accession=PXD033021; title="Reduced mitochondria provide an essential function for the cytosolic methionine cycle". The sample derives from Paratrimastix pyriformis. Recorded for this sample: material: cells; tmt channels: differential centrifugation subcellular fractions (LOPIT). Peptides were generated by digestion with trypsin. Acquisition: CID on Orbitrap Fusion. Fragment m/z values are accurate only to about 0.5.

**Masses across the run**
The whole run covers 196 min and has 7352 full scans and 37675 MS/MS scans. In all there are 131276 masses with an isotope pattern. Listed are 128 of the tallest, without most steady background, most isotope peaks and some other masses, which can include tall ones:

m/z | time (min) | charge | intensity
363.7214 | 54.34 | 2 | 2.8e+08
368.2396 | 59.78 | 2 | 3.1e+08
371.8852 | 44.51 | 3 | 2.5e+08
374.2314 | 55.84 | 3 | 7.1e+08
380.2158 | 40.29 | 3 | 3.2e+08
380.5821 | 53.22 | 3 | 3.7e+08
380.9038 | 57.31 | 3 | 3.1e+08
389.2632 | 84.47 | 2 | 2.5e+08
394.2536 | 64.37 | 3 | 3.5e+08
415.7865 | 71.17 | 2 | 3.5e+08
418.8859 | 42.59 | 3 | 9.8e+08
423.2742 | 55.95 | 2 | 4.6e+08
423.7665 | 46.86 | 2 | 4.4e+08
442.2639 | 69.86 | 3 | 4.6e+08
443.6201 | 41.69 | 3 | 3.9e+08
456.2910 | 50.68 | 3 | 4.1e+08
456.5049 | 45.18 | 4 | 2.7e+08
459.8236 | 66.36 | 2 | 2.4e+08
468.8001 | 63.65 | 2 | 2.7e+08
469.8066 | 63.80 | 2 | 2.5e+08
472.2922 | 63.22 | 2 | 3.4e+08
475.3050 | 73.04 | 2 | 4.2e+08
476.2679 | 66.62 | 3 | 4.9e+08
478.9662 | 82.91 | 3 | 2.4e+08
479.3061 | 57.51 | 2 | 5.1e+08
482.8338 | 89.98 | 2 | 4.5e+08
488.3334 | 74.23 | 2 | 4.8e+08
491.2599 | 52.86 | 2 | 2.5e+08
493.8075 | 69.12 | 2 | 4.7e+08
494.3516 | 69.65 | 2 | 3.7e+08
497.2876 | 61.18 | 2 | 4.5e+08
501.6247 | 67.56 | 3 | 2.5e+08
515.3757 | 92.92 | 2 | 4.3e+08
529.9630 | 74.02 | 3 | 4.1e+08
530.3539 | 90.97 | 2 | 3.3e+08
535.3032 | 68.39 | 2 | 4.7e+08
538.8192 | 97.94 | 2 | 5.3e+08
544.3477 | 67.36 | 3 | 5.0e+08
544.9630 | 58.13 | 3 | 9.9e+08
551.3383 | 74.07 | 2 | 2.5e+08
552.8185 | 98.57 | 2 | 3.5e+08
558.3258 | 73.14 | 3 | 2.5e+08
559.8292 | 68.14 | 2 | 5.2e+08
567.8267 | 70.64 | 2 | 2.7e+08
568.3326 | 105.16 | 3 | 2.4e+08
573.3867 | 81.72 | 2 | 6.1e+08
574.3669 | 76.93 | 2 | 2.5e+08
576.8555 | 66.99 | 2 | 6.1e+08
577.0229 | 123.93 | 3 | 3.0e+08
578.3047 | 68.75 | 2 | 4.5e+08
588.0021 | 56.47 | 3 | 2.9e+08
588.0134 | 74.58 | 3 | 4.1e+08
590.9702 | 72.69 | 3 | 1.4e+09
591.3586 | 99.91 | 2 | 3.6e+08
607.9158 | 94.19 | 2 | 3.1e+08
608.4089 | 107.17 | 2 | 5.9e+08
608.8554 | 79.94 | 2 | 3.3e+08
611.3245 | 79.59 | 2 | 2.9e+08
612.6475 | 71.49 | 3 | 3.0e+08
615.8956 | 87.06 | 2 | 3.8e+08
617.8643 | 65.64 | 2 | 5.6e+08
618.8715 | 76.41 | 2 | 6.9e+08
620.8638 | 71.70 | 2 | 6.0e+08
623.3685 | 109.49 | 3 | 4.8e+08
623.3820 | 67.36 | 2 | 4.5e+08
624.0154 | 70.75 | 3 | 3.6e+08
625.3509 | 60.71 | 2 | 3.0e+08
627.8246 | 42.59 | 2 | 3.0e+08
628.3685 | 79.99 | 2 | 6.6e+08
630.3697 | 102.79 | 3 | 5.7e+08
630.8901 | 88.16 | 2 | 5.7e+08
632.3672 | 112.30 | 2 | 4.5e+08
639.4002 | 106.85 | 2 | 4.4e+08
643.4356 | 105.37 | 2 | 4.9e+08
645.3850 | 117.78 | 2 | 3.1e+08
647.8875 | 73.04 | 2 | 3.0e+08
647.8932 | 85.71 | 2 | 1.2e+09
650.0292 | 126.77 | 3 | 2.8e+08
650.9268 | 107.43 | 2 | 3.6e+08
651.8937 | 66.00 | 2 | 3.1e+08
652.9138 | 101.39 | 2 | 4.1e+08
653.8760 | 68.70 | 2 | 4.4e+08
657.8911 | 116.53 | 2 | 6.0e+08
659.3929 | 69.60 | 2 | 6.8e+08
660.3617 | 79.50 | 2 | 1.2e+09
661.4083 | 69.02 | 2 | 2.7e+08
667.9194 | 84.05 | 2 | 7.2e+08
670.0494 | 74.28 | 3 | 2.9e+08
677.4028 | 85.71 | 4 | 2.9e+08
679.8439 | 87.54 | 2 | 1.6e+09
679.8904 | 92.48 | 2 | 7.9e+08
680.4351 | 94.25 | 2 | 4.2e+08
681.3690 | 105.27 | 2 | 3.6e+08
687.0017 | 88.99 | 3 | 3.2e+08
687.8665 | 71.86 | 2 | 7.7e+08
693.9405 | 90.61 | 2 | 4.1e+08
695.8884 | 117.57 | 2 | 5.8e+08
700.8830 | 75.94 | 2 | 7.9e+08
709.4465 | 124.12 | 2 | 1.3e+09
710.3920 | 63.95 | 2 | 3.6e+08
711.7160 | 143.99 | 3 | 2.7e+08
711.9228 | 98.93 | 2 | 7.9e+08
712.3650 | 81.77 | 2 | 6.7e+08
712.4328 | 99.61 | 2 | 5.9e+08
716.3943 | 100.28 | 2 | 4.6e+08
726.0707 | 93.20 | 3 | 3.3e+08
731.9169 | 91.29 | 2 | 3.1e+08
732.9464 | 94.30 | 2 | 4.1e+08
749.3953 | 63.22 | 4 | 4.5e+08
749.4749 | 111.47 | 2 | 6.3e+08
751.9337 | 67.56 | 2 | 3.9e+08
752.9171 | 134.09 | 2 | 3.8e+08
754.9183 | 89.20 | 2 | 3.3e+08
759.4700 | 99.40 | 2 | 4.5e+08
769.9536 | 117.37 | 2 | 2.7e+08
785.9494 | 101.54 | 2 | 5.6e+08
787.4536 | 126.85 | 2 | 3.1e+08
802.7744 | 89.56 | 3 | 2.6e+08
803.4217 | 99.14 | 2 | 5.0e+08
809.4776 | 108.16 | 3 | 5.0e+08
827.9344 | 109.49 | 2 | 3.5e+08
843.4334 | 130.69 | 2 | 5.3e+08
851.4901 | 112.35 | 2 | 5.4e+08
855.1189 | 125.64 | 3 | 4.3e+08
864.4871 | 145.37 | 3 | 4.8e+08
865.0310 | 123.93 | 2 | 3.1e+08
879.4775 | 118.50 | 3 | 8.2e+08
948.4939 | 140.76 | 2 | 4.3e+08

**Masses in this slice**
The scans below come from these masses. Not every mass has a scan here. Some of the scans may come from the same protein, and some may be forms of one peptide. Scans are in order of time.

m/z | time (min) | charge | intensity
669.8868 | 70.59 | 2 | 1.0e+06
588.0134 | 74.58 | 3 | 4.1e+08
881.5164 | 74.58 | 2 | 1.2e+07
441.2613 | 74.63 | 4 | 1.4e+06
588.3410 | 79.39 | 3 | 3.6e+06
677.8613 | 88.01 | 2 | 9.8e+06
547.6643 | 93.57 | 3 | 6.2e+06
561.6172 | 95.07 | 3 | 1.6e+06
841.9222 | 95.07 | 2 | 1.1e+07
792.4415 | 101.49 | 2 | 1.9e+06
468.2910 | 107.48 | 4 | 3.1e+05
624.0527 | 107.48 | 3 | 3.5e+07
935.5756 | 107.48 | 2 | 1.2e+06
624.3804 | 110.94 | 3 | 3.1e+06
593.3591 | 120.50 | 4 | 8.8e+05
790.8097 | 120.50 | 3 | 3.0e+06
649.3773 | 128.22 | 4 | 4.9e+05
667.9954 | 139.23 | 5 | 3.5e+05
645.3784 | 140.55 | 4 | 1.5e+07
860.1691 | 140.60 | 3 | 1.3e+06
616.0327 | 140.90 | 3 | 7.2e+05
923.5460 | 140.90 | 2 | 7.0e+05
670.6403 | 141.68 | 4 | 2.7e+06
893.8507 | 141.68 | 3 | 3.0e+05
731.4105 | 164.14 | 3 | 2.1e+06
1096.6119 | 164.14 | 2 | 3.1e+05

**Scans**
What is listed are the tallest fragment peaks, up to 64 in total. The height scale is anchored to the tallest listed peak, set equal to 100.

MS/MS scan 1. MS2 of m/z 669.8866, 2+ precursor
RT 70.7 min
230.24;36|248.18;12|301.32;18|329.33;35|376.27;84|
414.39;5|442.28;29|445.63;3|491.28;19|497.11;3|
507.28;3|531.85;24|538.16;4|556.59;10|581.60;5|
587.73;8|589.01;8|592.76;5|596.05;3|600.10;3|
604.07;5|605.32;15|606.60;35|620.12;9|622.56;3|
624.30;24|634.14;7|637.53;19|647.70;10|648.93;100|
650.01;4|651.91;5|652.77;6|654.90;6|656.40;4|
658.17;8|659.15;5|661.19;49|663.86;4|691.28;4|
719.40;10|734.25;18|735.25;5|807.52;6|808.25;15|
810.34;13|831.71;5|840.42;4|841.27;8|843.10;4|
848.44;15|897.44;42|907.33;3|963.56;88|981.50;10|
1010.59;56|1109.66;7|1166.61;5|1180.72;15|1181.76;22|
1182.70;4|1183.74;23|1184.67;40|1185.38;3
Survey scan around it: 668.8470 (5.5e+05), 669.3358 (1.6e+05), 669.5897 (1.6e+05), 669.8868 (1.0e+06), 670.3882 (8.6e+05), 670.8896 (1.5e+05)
Leading candidate: (tmt)-VIYNEDK(tmt) [0.99]
Peaks accounted for: y1+ (376.27); y2+ (491.28); y4+ (734.25); y5+ (897.44); y6+ (1010.59); b1+ (329.33); b2+ (442.28); b3+ (605.32); b4+ (719.40); b5+ (848.44); b6+ (963.56); a1+ (301.32); a2+ (414.39); prec-H2O++ (661.19); y4+ iso1 (735.25)

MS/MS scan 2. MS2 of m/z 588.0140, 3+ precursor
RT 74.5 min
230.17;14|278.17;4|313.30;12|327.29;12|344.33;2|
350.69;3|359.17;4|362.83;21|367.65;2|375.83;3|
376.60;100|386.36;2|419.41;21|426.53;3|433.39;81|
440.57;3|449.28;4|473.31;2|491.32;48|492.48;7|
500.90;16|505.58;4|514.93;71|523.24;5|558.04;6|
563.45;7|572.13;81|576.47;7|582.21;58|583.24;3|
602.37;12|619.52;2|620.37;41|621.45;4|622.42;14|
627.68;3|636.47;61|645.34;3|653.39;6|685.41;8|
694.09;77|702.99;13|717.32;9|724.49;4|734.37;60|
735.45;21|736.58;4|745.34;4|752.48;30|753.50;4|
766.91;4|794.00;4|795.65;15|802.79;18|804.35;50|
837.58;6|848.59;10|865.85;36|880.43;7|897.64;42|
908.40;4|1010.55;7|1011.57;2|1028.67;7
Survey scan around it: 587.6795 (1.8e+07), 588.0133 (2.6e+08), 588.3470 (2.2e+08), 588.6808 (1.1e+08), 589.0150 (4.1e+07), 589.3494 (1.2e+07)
Relative to scan 1, the neutral mass is about 423.26 Da heavier. Recurring here: scan 1's y2+, y4+ and y6+. Shifted by that mass: scan 1's b1+ to 752.48 (b5+ here), b3+ to 1028.67 (b7+ here).
Leading candidate: (tmt)-RGPLVIYNEDK(tmt) [0.99]
Peaks accounted for: y2+ (491.32); y3+ (620.37); y4+ (734.37); y5++ (449.28); y6+ (1010.55); b1+ (386.36); b4+ (653.39); b4++ (327.29); b5+ (752.48); b5++ (376.60); b6++ (433.39); b7+ (1028.67); b7++ (514.93); b8++ (572.13); b9++ (636.47); b10++ (694.09); y2-H2O+ (473.31); y3-H2O+ (602.37); y4-NH3+ (717.32); y5-NH3+ (880.43); b6-NH3+ (848.59); prec-H2O+++ (582.21); y2+ iso1 (492.48); y3+ iso1 (621.45); y4+ iso1 (735.45); b5+ iso1 (753.50); y6+ iso1 (1011.57)

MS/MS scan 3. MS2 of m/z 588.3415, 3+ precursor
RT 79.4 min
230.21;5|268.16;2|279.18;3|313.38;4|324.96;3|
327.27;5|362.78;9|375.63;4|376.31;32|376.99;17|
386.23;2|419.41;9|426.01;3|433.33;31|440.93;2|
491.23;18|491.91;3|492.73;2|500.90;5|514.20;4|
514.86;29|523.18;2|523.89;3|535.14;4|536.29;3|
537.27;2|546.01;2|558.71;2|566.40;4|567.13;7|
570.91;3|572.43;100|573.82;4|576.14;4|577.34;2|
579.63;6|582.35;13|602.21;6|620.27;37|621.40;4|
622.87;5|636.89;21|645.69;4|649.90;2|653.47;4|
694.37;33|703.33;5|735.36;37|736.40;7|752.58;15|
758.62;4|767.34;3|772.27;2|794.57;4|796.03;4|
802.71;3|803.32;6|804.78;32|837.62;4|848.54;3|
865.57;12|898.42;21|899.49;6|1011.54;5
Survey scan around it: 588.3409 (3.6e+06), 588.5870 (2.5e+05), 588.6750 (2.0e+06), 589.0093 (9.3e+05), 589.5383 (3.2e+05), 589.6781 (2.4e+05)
Relative to scan 2, this peptide measures about 0.98 Da heavier. Recurring here: that scan's b5++, b6++, b7++, b8++, b9++, b10++, y2+ and y3+.
Leading candidate: (tmt)-RGPLVIYN(deam)EDK(tmt) [0.99]
Peaks accounted for: y1+ (376.31); y2+ (491.23); y3+ (620.27); y4+ (735.36); y5+ (898.42); y6+ (1011.54); b1+ (386.23); b4+ (653.47); b5+ (752.58); b5++ (376.99); b6+ (865.57); b6++ (433.33); b7++ (514.86); b8++ (572.43); b9++ (636.89); b10++ (694.37); prec-H2O+++ (582.35); y3+ iso1 (621.40); y4+ iso1 (736.40); y5+ iso1 (899.49)

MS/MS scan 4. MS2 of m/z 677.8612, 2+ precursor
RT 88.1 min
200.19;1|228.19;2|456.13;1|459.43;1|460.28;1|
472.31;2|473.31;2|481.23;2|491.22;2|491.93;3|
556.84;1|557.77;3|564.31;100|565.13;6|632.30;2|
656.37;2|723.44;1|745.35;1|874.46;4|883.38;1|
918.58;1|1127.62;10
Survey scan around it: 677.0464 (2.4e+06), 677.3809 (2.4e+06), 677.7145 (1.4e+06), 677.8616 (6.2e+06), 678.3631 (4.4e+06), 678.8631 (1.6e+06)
Leading candidate: NIPGVELC(cam)PVTR [0.90]
Peaks accounted for: y4+ (472.31); y5+ (632.30); y7+ (874.46); y10+ (1127.62); y10++ (564.31); b2+ (228.19); b7+ (723.44); a2+ (200.19)

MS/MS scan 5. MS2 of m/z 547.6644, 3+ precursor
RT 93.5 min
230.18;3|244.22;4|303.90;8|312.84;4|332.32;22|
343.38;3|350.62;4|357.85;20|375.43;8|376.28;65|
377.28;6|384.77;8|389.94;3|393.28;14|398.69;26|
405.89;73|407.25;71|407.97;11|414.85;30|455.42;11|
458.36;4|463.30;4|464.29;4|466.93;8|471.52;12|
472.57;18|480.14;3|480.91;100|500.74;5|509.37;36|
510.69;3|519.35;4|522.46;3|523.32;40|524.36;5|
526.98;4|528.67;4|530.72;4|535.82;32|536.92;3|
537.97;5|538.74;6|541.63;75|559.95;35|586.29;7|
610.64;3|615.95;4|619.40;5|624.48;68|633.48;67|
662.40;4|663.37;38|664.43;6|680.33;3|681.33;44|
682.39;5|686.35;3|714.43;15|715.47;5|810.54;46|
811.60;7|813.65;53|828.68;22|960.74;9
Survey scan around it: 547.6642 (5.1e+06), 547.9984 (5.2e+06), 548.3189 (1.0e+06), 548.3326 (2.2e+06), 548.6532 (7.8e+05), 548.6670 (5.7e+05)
Leading candidate: K(tmt)LDQVFGTFK(tmt) [0.75]; (tmt)-KLDQVFGTFK(tmt) [0.20]
These differ only in where the modification sits.
Peaks accounted for, assuming the first: y1+ (376.28); y2+ (523.32); y3+ (624.48); y4+ (681.33); y5+ (828.68); y5++ (414.85); b2+ (471.52); b4+ (714.43); b4++ (357.85); b5+ (813.65); b5++ (407.25); b6+ (960.74); b6++ (480.91); b7++ (509.37); b8++ (559.95); b9++ (633.48); y6-H2O++ (455.42); b5-H2O++ or b5-NH3++ (398.69); prec-H2O+++ (541.63); y1+ iso1 (377.28); y2+ iso1 (524.36); y4+ iso1 (682.39); b4+ iso1 (715.47)

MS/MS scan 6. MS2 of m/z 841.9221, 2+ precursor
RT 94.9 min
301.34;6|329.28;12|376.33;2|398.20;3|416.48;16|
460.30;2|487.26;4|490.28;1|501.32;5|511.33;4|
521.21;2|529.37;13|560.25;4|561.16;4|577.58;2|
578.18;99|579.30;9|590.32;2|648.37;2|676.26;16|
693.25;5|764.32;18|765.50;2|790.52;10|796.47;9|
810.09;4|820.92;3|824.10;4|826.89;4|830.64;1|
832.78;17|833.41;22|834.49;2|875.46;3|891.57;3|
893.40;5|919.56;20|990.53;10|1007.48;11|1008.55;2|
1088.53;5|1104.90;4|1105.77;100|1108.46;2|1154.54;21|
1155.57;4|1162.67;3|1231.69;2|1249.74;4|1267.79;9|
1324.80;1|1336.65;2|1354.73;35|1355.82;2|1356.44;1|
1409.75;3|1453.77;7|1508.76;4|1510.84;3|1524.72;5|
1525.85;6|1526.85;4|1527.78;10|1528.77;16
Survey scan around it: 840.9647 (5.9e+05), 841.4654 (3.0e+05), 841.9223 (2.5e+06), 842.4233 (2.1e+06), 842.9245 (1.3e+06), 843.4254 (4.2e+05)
Leading candidate: (tmt)-VSIFNEADGSC(cam)VR [0.99]
Peaks accounted for: y4+ (521.21); y5+ (578.18); y6+ (693.25); y7+ (764.32); y8+ (893.40); y9+ (1007.48); y10+ (1154.54); y11+ (1267.79); y12+ (1354.73); b1+ (329.28); b2+ (416.48); b3+ (529.37); b5+ (790.52); b6+ (919.56); b7+ (990.53); b8+ (1105.77); b9+ (1162.67); b11+ (1409.75); b12+ (1508.76); y5-H2O+ (560.25); y5-NH3+ (561.16); y8-H2O+ (875.46); y12-H2O+ (1336.65); b2-H2O+ (398.20); b3-H2O+ (511.33); b8-NH3+ (1088.53); b10-H2O+ (1231.69); a1+ (301.34); a3+ (501.32); a4+ (648.37); a6+ (891.57); b4+ or y6-NH3+ (676.26); prec-H2O++ (832.78); y5+ iso1 (579.30); y7+ iso1 (765.50); y9+ iso1 (1008.55); y10+ iso1 (1155.57); y12+ iso1 (1355.82)

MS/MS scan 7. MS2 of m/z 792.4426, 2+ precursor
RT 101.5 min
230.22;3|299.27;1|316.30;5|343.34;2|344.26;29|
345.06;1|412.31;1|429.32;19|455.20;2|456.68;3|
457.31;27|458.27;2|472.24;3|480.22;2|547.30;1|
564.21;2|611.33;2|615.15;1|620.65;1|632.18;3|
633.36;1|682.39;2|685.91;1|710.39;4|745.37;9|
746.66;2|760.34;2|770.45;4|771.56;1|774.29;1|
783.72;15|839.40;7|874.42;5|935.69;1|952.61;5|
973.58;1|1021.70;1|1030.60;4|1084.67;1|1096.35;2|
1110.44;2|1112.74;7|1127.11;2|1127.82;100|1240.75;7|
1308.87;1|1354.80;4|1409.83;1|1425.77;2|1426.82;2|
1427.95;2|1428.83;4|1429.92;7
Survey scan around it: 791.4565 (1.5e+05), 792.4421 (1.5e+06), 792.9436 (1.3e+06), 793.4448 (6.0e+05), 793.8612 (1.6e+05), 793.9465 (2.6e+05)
Relative to scan 4, this peptide measures about 229.16 Da heavier. Shared peaks include scan 4's y4+, y5+, y7+ and y10+. Moved by the same mass: scan 4's b2+ to 457.31, b7+ to 952.61.
Leading candidate: (tmt)-NIPGVELC(cam)PVTR [0.99]
Peaks accounted for: y4+ (472.24); y5+ (632.18); y6+ (745.37); y7+ (874.42); y9+ (1030.60); y10+ (1127.82); y11+ (1240.75); b1+ (344.26); b2+ (457.31); b5+ (710.39); b6+ (839.40); b7+ (952.61); b8+ (1112.74); y4-NH3+ (455.20); y10-NH3+ (1110.44); a1+ (316.30); a2+ (429.32); a5+ (682.39); prec-H2O++ (783.72); b2+ iso1 (458.27); y5+ iso1 (633.36)

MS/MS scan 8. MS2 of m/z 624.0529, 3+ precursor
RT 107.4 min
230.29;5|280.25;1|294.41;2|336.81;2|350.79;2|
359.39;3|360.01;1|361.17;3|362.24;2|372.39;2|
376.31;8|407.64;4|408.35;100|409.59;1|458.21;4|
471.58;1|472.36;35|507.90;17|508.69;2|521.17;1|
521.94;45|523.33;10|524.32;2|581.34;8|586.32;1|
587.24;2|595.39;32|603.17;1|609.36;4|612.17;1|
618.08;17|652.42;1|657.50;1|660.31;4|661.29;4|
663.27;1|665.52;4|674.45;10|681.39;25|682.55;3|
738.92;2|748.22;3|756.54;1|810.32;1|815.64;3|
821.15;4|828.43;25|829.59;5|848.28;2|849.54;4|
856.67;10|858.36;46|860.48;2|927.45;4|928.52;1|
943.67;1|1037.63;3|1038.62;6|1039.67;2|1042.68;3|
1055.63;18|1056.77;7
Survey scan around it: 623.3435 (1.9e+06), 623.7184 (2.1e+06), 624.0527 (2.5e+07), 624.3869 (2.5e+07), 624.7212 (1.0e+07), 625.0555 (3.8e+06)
Leading candidate: (tmt)-K(tmt)LDQVFGTFK(tmt) [0.99]
Peaks accounted for: y1+ (376.31); y2+ (523.33); y4+ (681.39); y5+ (828.43); y6+ (927.45); y7+ (1055.63); b1++ (294.41); b2++ (350.79); b3+ (815.64); b3++ (408.35); b4++ (472.36); b5+ (1042.68); b5++ (521.94); b6++ (595.39); b8++ (674.45); y7-H2O+ (1037.63); b8-H2O++ (665.52); b9-H2O++ (738.92); prec-H2O+++ (618.08); y2+ iso1 (524.32); y5+ iso1 (829.59); y6+ iso1 (928.52); y7+ iso1 (1056.77)

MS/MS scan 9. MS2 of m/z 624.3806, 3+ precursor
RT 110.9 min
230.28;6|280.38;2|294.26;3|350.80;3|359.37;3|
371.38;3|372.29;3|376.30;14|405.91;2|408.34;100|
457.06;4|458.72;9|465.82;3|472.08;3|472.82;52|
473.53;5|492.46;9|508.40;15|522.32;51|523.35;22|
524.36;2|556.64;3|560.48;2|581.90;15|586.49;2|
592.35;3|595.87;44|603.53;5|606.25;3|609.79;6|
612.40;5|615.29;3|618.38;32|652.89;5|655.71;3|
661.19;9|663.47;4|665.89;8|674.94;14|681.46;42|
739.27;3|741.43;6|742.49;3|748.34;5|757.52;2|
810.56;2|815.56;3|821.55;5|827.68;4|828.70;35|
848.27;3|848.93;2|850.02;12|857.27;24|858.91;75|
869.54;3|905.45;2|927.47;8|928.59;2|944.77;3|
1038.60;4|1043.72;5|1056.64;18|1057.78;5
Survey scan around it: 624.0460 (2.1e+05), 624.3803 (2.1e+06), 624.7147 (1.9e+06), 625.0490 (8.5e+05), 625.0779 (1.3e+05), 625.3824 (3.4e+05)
Compared with scan 8, this peptide measures about 0.98 Da heavier. The peaks in common include that scan's b4++, b5++, b6++, b8++, y1+, y2+, y4+ and y5+.
Leading candidate: (tmt)-K(tmt)LDQ(deam)VFGTFK(tmt) [0.99]
Peaks accounted for: y1+ (376.30); y2+ (523.35); y4+ (681.46); y5+ (828.70); y7+ (1056.64); y8++ (586.49); b1++ (294.26); b2++ (350.80); b3+ (815.56); b3++ (408.34); b4++ (472.82); b5+ (1043.72); b5++ (522.32); b6++ (595.87); b8++ (674.94); y4-H2O+ (663.47); y7-H2O+ (1038.60); prec-H2O+++ (618.38); y2+ iso1 (524.36); y7+ iso1 (1057.78)

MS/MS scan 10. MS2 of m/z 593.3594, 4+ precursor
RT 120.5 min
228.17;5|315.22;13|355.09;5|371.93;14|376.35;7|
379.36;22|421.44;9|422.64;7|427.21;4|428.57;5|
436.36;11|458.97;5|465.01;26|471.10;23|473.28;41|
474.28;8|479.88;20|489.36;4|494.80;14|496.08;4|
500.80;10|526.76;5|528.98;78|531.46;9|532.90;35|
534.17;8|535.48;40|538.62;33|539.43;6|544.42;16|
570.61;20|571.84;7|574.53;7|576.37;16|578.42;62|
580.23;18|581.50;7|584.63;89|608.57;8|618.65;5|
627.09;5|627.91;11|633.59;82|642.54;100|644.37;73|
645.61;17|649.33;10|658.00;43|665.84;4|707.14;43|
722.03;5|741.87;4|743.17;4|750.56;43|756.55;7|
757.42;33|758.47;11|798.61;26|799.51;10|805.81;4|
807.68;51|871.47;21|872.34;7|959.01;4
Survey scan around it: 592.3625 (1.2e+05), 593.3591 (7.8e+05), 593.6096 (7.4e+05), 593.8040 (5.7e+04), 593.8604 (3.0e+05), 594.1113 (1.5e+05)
Leading candidate: (tmt)-ITSIINSEQVQSVLRPK(tmt) [0.99]
Peaks accounted for: y1+ (376.35); y2+ (473.28); y4++ (371.93); y5++ (421.44); y6++ (465.01); y7++ (528.98); y8++ (578.42); y9++ (642.54); y10++ (707.14); y11++ (750.56); y11+++ (500.80); y12++ (807.68); y12+++ (538.62); y13+++ (576.37); b3+ (531.46); b4+ (644.37); b5+ (757.42); b5++ (379.36); b6++ (436.36); b7++ (479.88); b8++ (544.42); b10++ (658.00); b11++ (722.03); y12-H2O++ (798.61); b8-H2O++ (535.48); b12-H2O++ (756.55); a1+ or y3++ (315.22); b6+ or b14++ (871.47); y2+ iso1 (474.28); b5+ iso1 (758.47)

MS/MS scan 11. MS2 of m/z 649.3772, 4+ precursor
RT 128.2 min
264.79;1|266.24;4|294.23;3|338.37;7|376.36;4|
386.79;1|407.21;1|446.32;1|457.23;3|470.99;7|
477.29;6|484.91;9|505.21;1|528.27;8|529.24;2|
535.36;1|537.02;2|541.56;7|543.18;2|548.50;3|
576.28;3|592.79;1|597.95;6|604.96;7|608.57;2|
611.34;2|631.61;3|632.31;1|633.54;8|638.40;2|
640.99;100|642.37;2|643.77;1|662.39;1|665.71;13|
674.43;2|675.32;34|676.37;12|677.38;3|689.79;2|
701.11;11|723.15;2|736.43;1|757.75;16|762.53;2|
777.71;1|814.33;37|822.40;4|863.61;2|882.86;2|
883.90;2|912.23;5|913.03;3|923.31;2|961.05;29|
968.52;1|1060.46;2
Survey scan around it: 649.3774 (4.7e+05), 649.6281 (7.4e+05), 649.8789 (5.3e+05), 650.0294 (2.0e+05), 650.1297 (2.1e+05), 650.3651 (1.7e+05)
Leading candidate: (tmt)-QVAM(ox)PPVLLAPIRPDIVHFVH [0.99]
Peaks accounted for: y6++ (376.36); y11++ (665.71); y12++ (701.11); y13++ (757.75); y14++ (814.33); y16++ (912.23); y17++ (961.05); y17+++ (640.99); b2+ (457.23); b3+ (528.27); b4+ (675.32); b7++ (484.91); b10++ (633.54); b3+ iso1 (529.24); b4+ iso1 (676.37)

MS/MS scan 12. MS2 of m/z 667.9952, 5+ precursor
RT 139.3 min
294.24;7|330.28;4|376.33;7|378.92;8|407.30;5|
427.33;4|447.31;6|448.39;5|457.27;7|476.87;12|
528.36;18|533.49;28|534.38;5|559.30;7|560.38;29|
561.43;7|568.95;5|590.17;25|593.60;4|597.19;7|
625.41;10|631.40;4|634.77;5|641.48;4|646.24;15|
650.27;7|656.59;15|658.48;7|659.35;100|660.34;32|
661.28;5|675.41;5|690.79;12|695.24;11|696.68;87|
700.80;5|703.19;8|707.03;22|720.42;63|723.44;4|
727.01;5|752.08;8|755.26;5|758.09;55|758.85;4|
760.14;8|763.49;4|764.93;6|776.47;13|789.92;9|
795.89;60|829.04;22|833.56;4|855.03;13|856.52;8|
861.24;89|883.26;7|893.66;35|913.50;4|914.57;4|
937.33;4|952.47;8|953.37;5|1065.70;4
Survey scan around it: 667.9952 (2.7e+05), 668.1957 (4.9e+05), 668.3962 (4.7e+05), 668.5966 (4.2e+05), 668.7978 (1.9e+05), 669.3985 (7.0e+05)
Leading candidate: (tmt)-QVAMPPVLLAPIRPDIVHFVHTN(deam)LAK(tmt) [0.95]
Peaks accounted for: y1+ (376.33); y2+ (447.31); y3+ (560.38); y4+ (675.41); y5+ (776.47); y6+ (913.50); y13++ (861.24); y16+++ (696.68); y17+++ (720.42); y18+++ (758.09); y19+++ (795.89); y22+++ (893.66); b3+ (528.36); b4+ (659.35); b5++ (378.92); b7+ (952.47); b7++ (476.87); b8+ (1065.70); b8++ (533.49); b10++ (625.41); b15++ (914.57); y3+ iso1 (561.43); b4+ iso1 (660.34); b7+ iso1 (953.37)

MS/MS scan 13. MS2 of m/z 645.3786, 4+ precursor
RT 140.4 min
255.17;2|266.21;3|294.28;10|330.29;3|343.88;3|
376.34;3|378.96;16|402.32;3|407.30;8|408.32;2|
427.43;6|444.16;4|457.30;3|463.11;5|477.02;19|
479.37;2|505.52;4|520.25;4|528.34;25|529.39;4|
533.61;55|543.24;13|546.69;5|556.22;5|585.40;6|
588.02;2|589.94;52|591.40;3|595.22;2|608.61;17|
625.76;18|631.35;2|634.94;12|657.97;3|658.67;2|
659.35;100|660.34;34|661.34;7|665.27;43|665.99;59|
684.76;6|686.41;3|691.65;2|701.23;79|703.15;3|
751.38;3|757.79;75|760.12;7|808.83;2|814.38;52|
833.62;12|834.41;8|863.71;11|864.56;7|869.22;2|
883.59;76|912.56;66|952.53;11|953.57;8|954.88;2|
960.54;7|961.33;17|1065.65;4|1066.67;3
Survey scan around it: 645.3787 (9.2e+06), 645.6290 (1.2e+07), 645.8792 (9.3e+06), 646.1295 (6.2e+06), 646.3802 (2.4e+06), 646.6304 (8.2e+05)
Against scan 11, the neutral mass is about 15.99 Da lighter. Recurring here: that scan's b2+, b3+, y11++, y12++, y13++ and y14++. Moved by the same mass, divided by the ion's charge: that scan's b4+ to 659.35, b7++ to 477.02, b10++ to 625.76.
Leading candidate: (tmt)-QVAMPPVLLAPIRPDIVHFVH [0.99]
Peaks accounted for: y2+ (255.17); y3+ (402.32); y6+ (751.38); y11++ (665.27); y12++ (701.23); y13++ (757.79); y14++ (814.38); y14+++ (543.24); y15++ (863.71); y17++ (960.54); b2+ (457.30); b3+ (528.34); b4+ (659.35); b5++ (378.96); b7+ (952.53); b7++ (477.02); b8+ (1065.65); b9++ (589.94); b10++ (625.76); y17-H2O+++ (634.94); y16+++ or y10-NH3++ (608.61); b3+ iso1 (529.39); b4+ iso1 (660.34); b7+ iso1 (953.57); b8+ iso1 (1066.67)

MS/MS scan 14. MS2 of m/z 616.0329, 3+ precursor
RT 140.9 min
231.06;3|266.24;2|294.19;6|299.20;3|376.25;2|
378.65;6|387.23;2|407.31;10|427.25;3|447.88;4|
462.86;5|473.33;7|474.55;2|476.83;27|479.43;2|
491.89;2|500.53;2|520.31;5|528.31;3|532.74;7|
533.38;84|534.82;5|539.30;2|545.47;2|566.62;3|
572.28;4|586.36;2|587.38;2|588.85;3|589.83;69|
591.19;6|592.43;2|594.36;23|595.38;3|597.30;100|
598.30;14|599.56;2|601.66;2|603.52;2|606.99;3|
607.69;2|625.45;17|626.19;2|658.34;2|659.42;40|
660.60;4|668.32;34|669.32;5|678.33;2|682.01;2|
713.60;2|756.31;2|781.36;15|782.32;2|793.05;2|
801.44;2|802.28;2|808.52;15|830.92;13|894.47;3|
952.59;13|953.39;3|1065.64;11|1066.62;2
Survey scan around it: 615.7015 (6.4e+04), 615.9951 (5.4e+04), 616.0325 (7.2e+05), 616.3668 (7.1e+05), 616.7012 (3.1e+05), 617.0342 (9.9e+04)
Compared with scan 13, the neutral mass is about 732.41 Da lighter. The peaks in common include scan 13's b3+, b4+, b7+, b7++, b8+, b9++ and b10++. Shifted by that mass, divided by the ion's charge: that scan's y11++ to 299.20 (y5++ here), y14++ to 447.88 (y8++ here), y17++ to 594.36 (y11++ here).
Leading candidate: (tmt)-QVAMPPVLLAPIRPD [0.99]
Peaks accounted for: y2+ (231.06); y5+ (597.30); y5++ (299.20); y6+ (668.32); y7+ (781.36); y8+ (894.47); y8++ (447.88); y11++ (594.36); b3+ (528.31); b4+ (659.42); b7+ (952.59); b7++ (476.83); b8+ (1065.64); b8++ (533.38); b9++ (589.83); b10++ (625.45); b13++ (808.52); y5+ iso1 (598.30); b4+ iso1 (660.60); y6+ iso1 (669.32); y7+ iso1 (782.32); b8+ iso1 (1066.62)

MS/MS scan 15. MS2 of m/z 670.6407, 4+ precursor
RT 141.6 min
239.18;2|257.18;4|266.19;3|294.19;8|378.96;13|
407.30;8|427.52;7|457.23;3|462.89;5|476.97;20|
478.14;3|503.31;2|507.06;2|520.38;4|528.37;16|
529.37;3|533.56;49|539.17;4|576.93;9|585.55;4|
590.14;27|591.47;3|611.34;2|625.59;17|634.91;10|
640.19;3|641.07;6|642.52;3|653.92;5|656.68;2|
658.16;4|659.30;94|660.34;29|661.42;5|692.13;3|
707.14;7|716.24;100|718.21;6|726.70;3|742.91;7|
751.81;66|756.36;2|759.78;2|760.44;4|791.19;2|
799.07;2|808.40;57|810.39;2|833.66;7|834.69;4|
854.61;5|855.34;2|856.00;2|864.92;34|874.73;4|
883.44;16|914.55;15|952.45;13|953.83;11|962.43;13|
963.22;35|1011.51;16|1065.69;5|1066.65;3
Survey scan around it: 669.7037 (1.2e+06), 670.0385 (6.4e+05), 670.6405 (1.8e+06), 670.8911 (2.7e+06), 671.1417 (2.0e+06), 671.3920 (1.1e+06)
Relative to scan 13, the neutral mass is about 101.05 Da heavier. The peaks in common include scan 13's b3+, b4+, b5++, b7+, b7++, b8+, b9++ and b10++. Shifted by that mass, divided by the ion's charge: that scan's y3+ to 503.31 (y4+ here), y11++ to 716.24 (y12++ here), y12++ to 751.81 (y13++ here), y14++ to 864.92 (y15++ here), y14+++ to 576.93 (y15+++ here).
Leading candidate: (tmt)-QVAMPPVLLAPIRPDIVHFVHT [0.99]
Peaks accounted for: y2+ (257.18); y4+ (503.31); y5+ (640.19); y12++ (716.24); y13++ (751.81); y15++ (864.92); y15+++ (576.93); b2+ (457.23); b3+ (528.37); b4+ (659.30); b5+ (756.36); b5++ (378.96); b7+ (952.45); b7++ (476.97); b8+ (1065.69); b9++ (590.14); b10++ (625.59); b13++ or y14++ (808.40); y17-H2O++ or y17-NH3++ (953.83); y18++ or b17-H2O++ (1011.51); b3+ iso1 (529.37); b4+ iso1 (660.34); b8+ iso1 (1066.65)

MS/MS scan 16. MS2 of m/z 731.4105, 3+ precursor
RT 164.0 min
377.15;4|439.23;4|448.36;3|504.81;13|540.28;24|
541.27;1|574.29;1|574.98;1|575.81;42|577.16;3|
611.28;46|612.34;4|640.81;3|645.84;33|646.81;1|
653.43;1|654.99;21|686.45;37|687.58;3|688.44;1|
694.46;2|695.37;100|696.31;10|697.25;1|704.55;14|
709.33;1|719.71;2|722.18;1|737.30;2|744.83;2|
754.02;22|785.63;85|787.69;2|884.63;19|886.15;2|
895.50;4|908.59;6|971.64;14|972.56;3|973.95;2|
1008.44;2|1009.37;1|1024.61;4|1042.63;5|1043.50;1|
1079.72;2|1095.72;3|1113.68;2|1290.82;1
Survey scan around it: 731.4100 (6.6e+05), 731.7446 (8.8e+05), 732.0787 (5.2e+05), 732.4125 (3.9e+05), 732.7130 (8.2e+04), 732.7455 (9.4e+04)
Leading candidate: (tmt)-YALC(cam)SALAAASVVPLVMAR [0.99]
Peaks accounted for: y3+ (377.15); y6+ (686.45); y7+ (785.63); y8+ (884.63); y9+ (971.64); y10+ (1042.63); y11+ (1113.68); b6+ (895.50); b6++ (448.36); b7+ (1008.44); b7++ (504.81); b8+ (1079.72); b8++ (540.28); b9++ (575.81); b10++ (611.28); b11++ (654.99); b12++ (704.55); b13++ (754.02); b16++ (908.59); y10-H2O+ (1024.61); y11-H2O+ (1095.72); b11-H2O++ (645.84); b12-H2O++ (695.37); y6+ iso1 (687.58); y9+ iso1 (972.56); b7+ iso1 (1009.37); y10+ iso1 (1043.50)

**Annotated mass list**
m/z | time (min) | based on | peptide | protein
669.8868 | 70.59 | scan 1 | (tmt)-VIYNEDK(tmt) | 60S ribosomal protein L4-B (A0ABQ8UQ40)
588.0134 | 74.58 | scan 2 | (tmt)-RGPLVIYNEDK(tmt) | 60S ribosomal protein L4-B (A0ABQ8UQ40)
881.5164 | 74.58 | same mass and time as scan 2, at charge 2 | (tmt)-RGPLVIYNEDK(tmt) | 60S ribosomal protein L4-B (A0ABQ8UQ40)
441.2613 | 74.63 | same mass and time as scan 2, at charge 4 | (tmt)-RGPLVIYNEDK(tmt) | 60S ribosomal protein L4-B (A0ABQ8UQ40)
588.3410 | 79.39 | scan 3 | (tmt)-RGPLVIYN(deam)EDK(tmt) | 60S ribosomal protein L4-B (A0ABQ8UQ40)
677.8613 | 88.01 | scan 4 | NIPGVELC(cam)PVTR | 60S ribosomal protein L4-B (A0ABQ8UQ40)
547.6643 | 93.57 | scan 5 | K(tmt)LDQVFGTFK(tmt) (site uncertain) | 60S ribosomal protein L4-B (A0ABQ8UQ40)
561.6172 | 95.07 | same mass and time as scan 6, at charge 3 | (tmt)-VSIFNEADGSC(cam)VR | 60S ribosomal protein L4-B (A0ABQ8UQ40)
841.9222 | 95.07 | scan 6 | (tmt)-VSIFNEADGSC(cam)VR | 60S ribosomal protein L4-B (A0ABQ8UQ40)
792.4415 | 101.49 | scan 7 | (tmt)-NIPGVELC(cam)PVTR | 60S ribosomal protein L4-B (A0ABQ8UQ40)
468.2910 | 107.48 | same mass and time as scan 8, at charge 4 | (tmt)-K(tmt)LDQVFGTFK(tmt) | 60S ribosomal protein L4-B (A0ABQ8UQ40)
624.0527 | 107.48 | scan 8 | (tmt)-K(tmt)LDQVFGTFK(tmt) | 60S ribosomal protein L4-B (A0ABQ8UQ40)
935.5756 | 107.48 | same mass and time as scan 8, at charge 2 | (tmt)-K(tmt)LDQVFGTFK(tmt) | 60S ribosomal protein L4-B (A0ABQ8UQ40)
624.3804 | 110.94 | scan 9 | (tmt)-K(tmt)LDQ(deam)VFGTFK(tmt) | 60S ribosomal protein L4-B (A0ABQ8UQ40)
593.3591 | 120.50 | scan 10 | (tmt)-ITSIINSEQVQSVLRPK(tmt) | 60S ribosomal protein L4-B (A0ABQ8UQ40)
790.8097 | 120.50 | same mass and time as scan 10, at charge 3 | (tmt)-ITSIINSEQVQSVLRPK(tmt) | 60S ribosomal protein L4-B (A0ABQ8UQ40)
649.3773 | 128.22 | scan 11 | (tmt)-QVAM(ox)PPVLLAPIRPDIVHFVH | 60S ribosomal protein L4-B (A0ABQ8UQ40)
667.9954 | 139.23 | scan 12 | (tmt)-QVAMPPVLLAPIRPDIVHFVHTN(deam)LAK(tmt) | 60S ribosomal protein L4-B (A0ABQ8UQ40)
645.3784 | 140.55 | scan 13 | (tmt)-QVAMPPVLLAPIRPDIVHFVH | 60S ribosomal protein L4-B (A0ABQ8UQ40)
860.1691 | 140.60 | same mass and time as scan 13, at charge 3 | (tmt)-QVAMPPVLLAPIRPDIVHFVH | 60S ribosomal protein L4-B (A0ABQ8UQ40)
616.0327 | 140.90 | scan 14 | (tmt)-QVAMPPVLLAPIRPD | 60S ribosomal protein L4-B (A0ABQ8UQ40)
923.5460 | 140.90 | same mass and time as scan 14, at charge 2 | (tmt)-QVAMPPVLLAPIRPD | 60S ribosomal protein L4-B (A0ABQ8UQ40)
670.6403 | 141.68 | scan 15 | (tmt)-QVAMPPVLLAPIRPDIVHFVHT | 60S ribosomal protein L4-B (A0ABQ8UQ40)
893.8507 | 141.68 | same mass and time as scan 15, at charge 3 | (tmt)-QVAMPPVLLAPIRPDIVHFVHT | 60S ribosomal protein L4-B (A0ABQ8UQ40)
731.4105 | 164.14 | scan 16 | (tmt)-YALC(cam)SALAAASVVPLVMAR | 60S ribosomal protein L4-B (A0ABQ8UQ40)
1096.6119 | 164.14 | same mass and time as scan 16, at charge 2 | (tmt)-YALC(cam)SALAAASVVPLVMAR | 60S ribosomal protein L4-B (A0ABQ8UQ40)

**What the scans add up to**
- Scans 1, 2, 3, 4, 5, 6, 7, 8, 9, 10, 11, 12, 13, 14, 15 and 16: 11 peptides of 60S ribosomal protein L4-B (PAPYR_3199, A0ABQ8UQ40). These scans cover residues 594-632, 708-726, 791-801, 809-820, 845-854 and 875-891 of its 936 residues.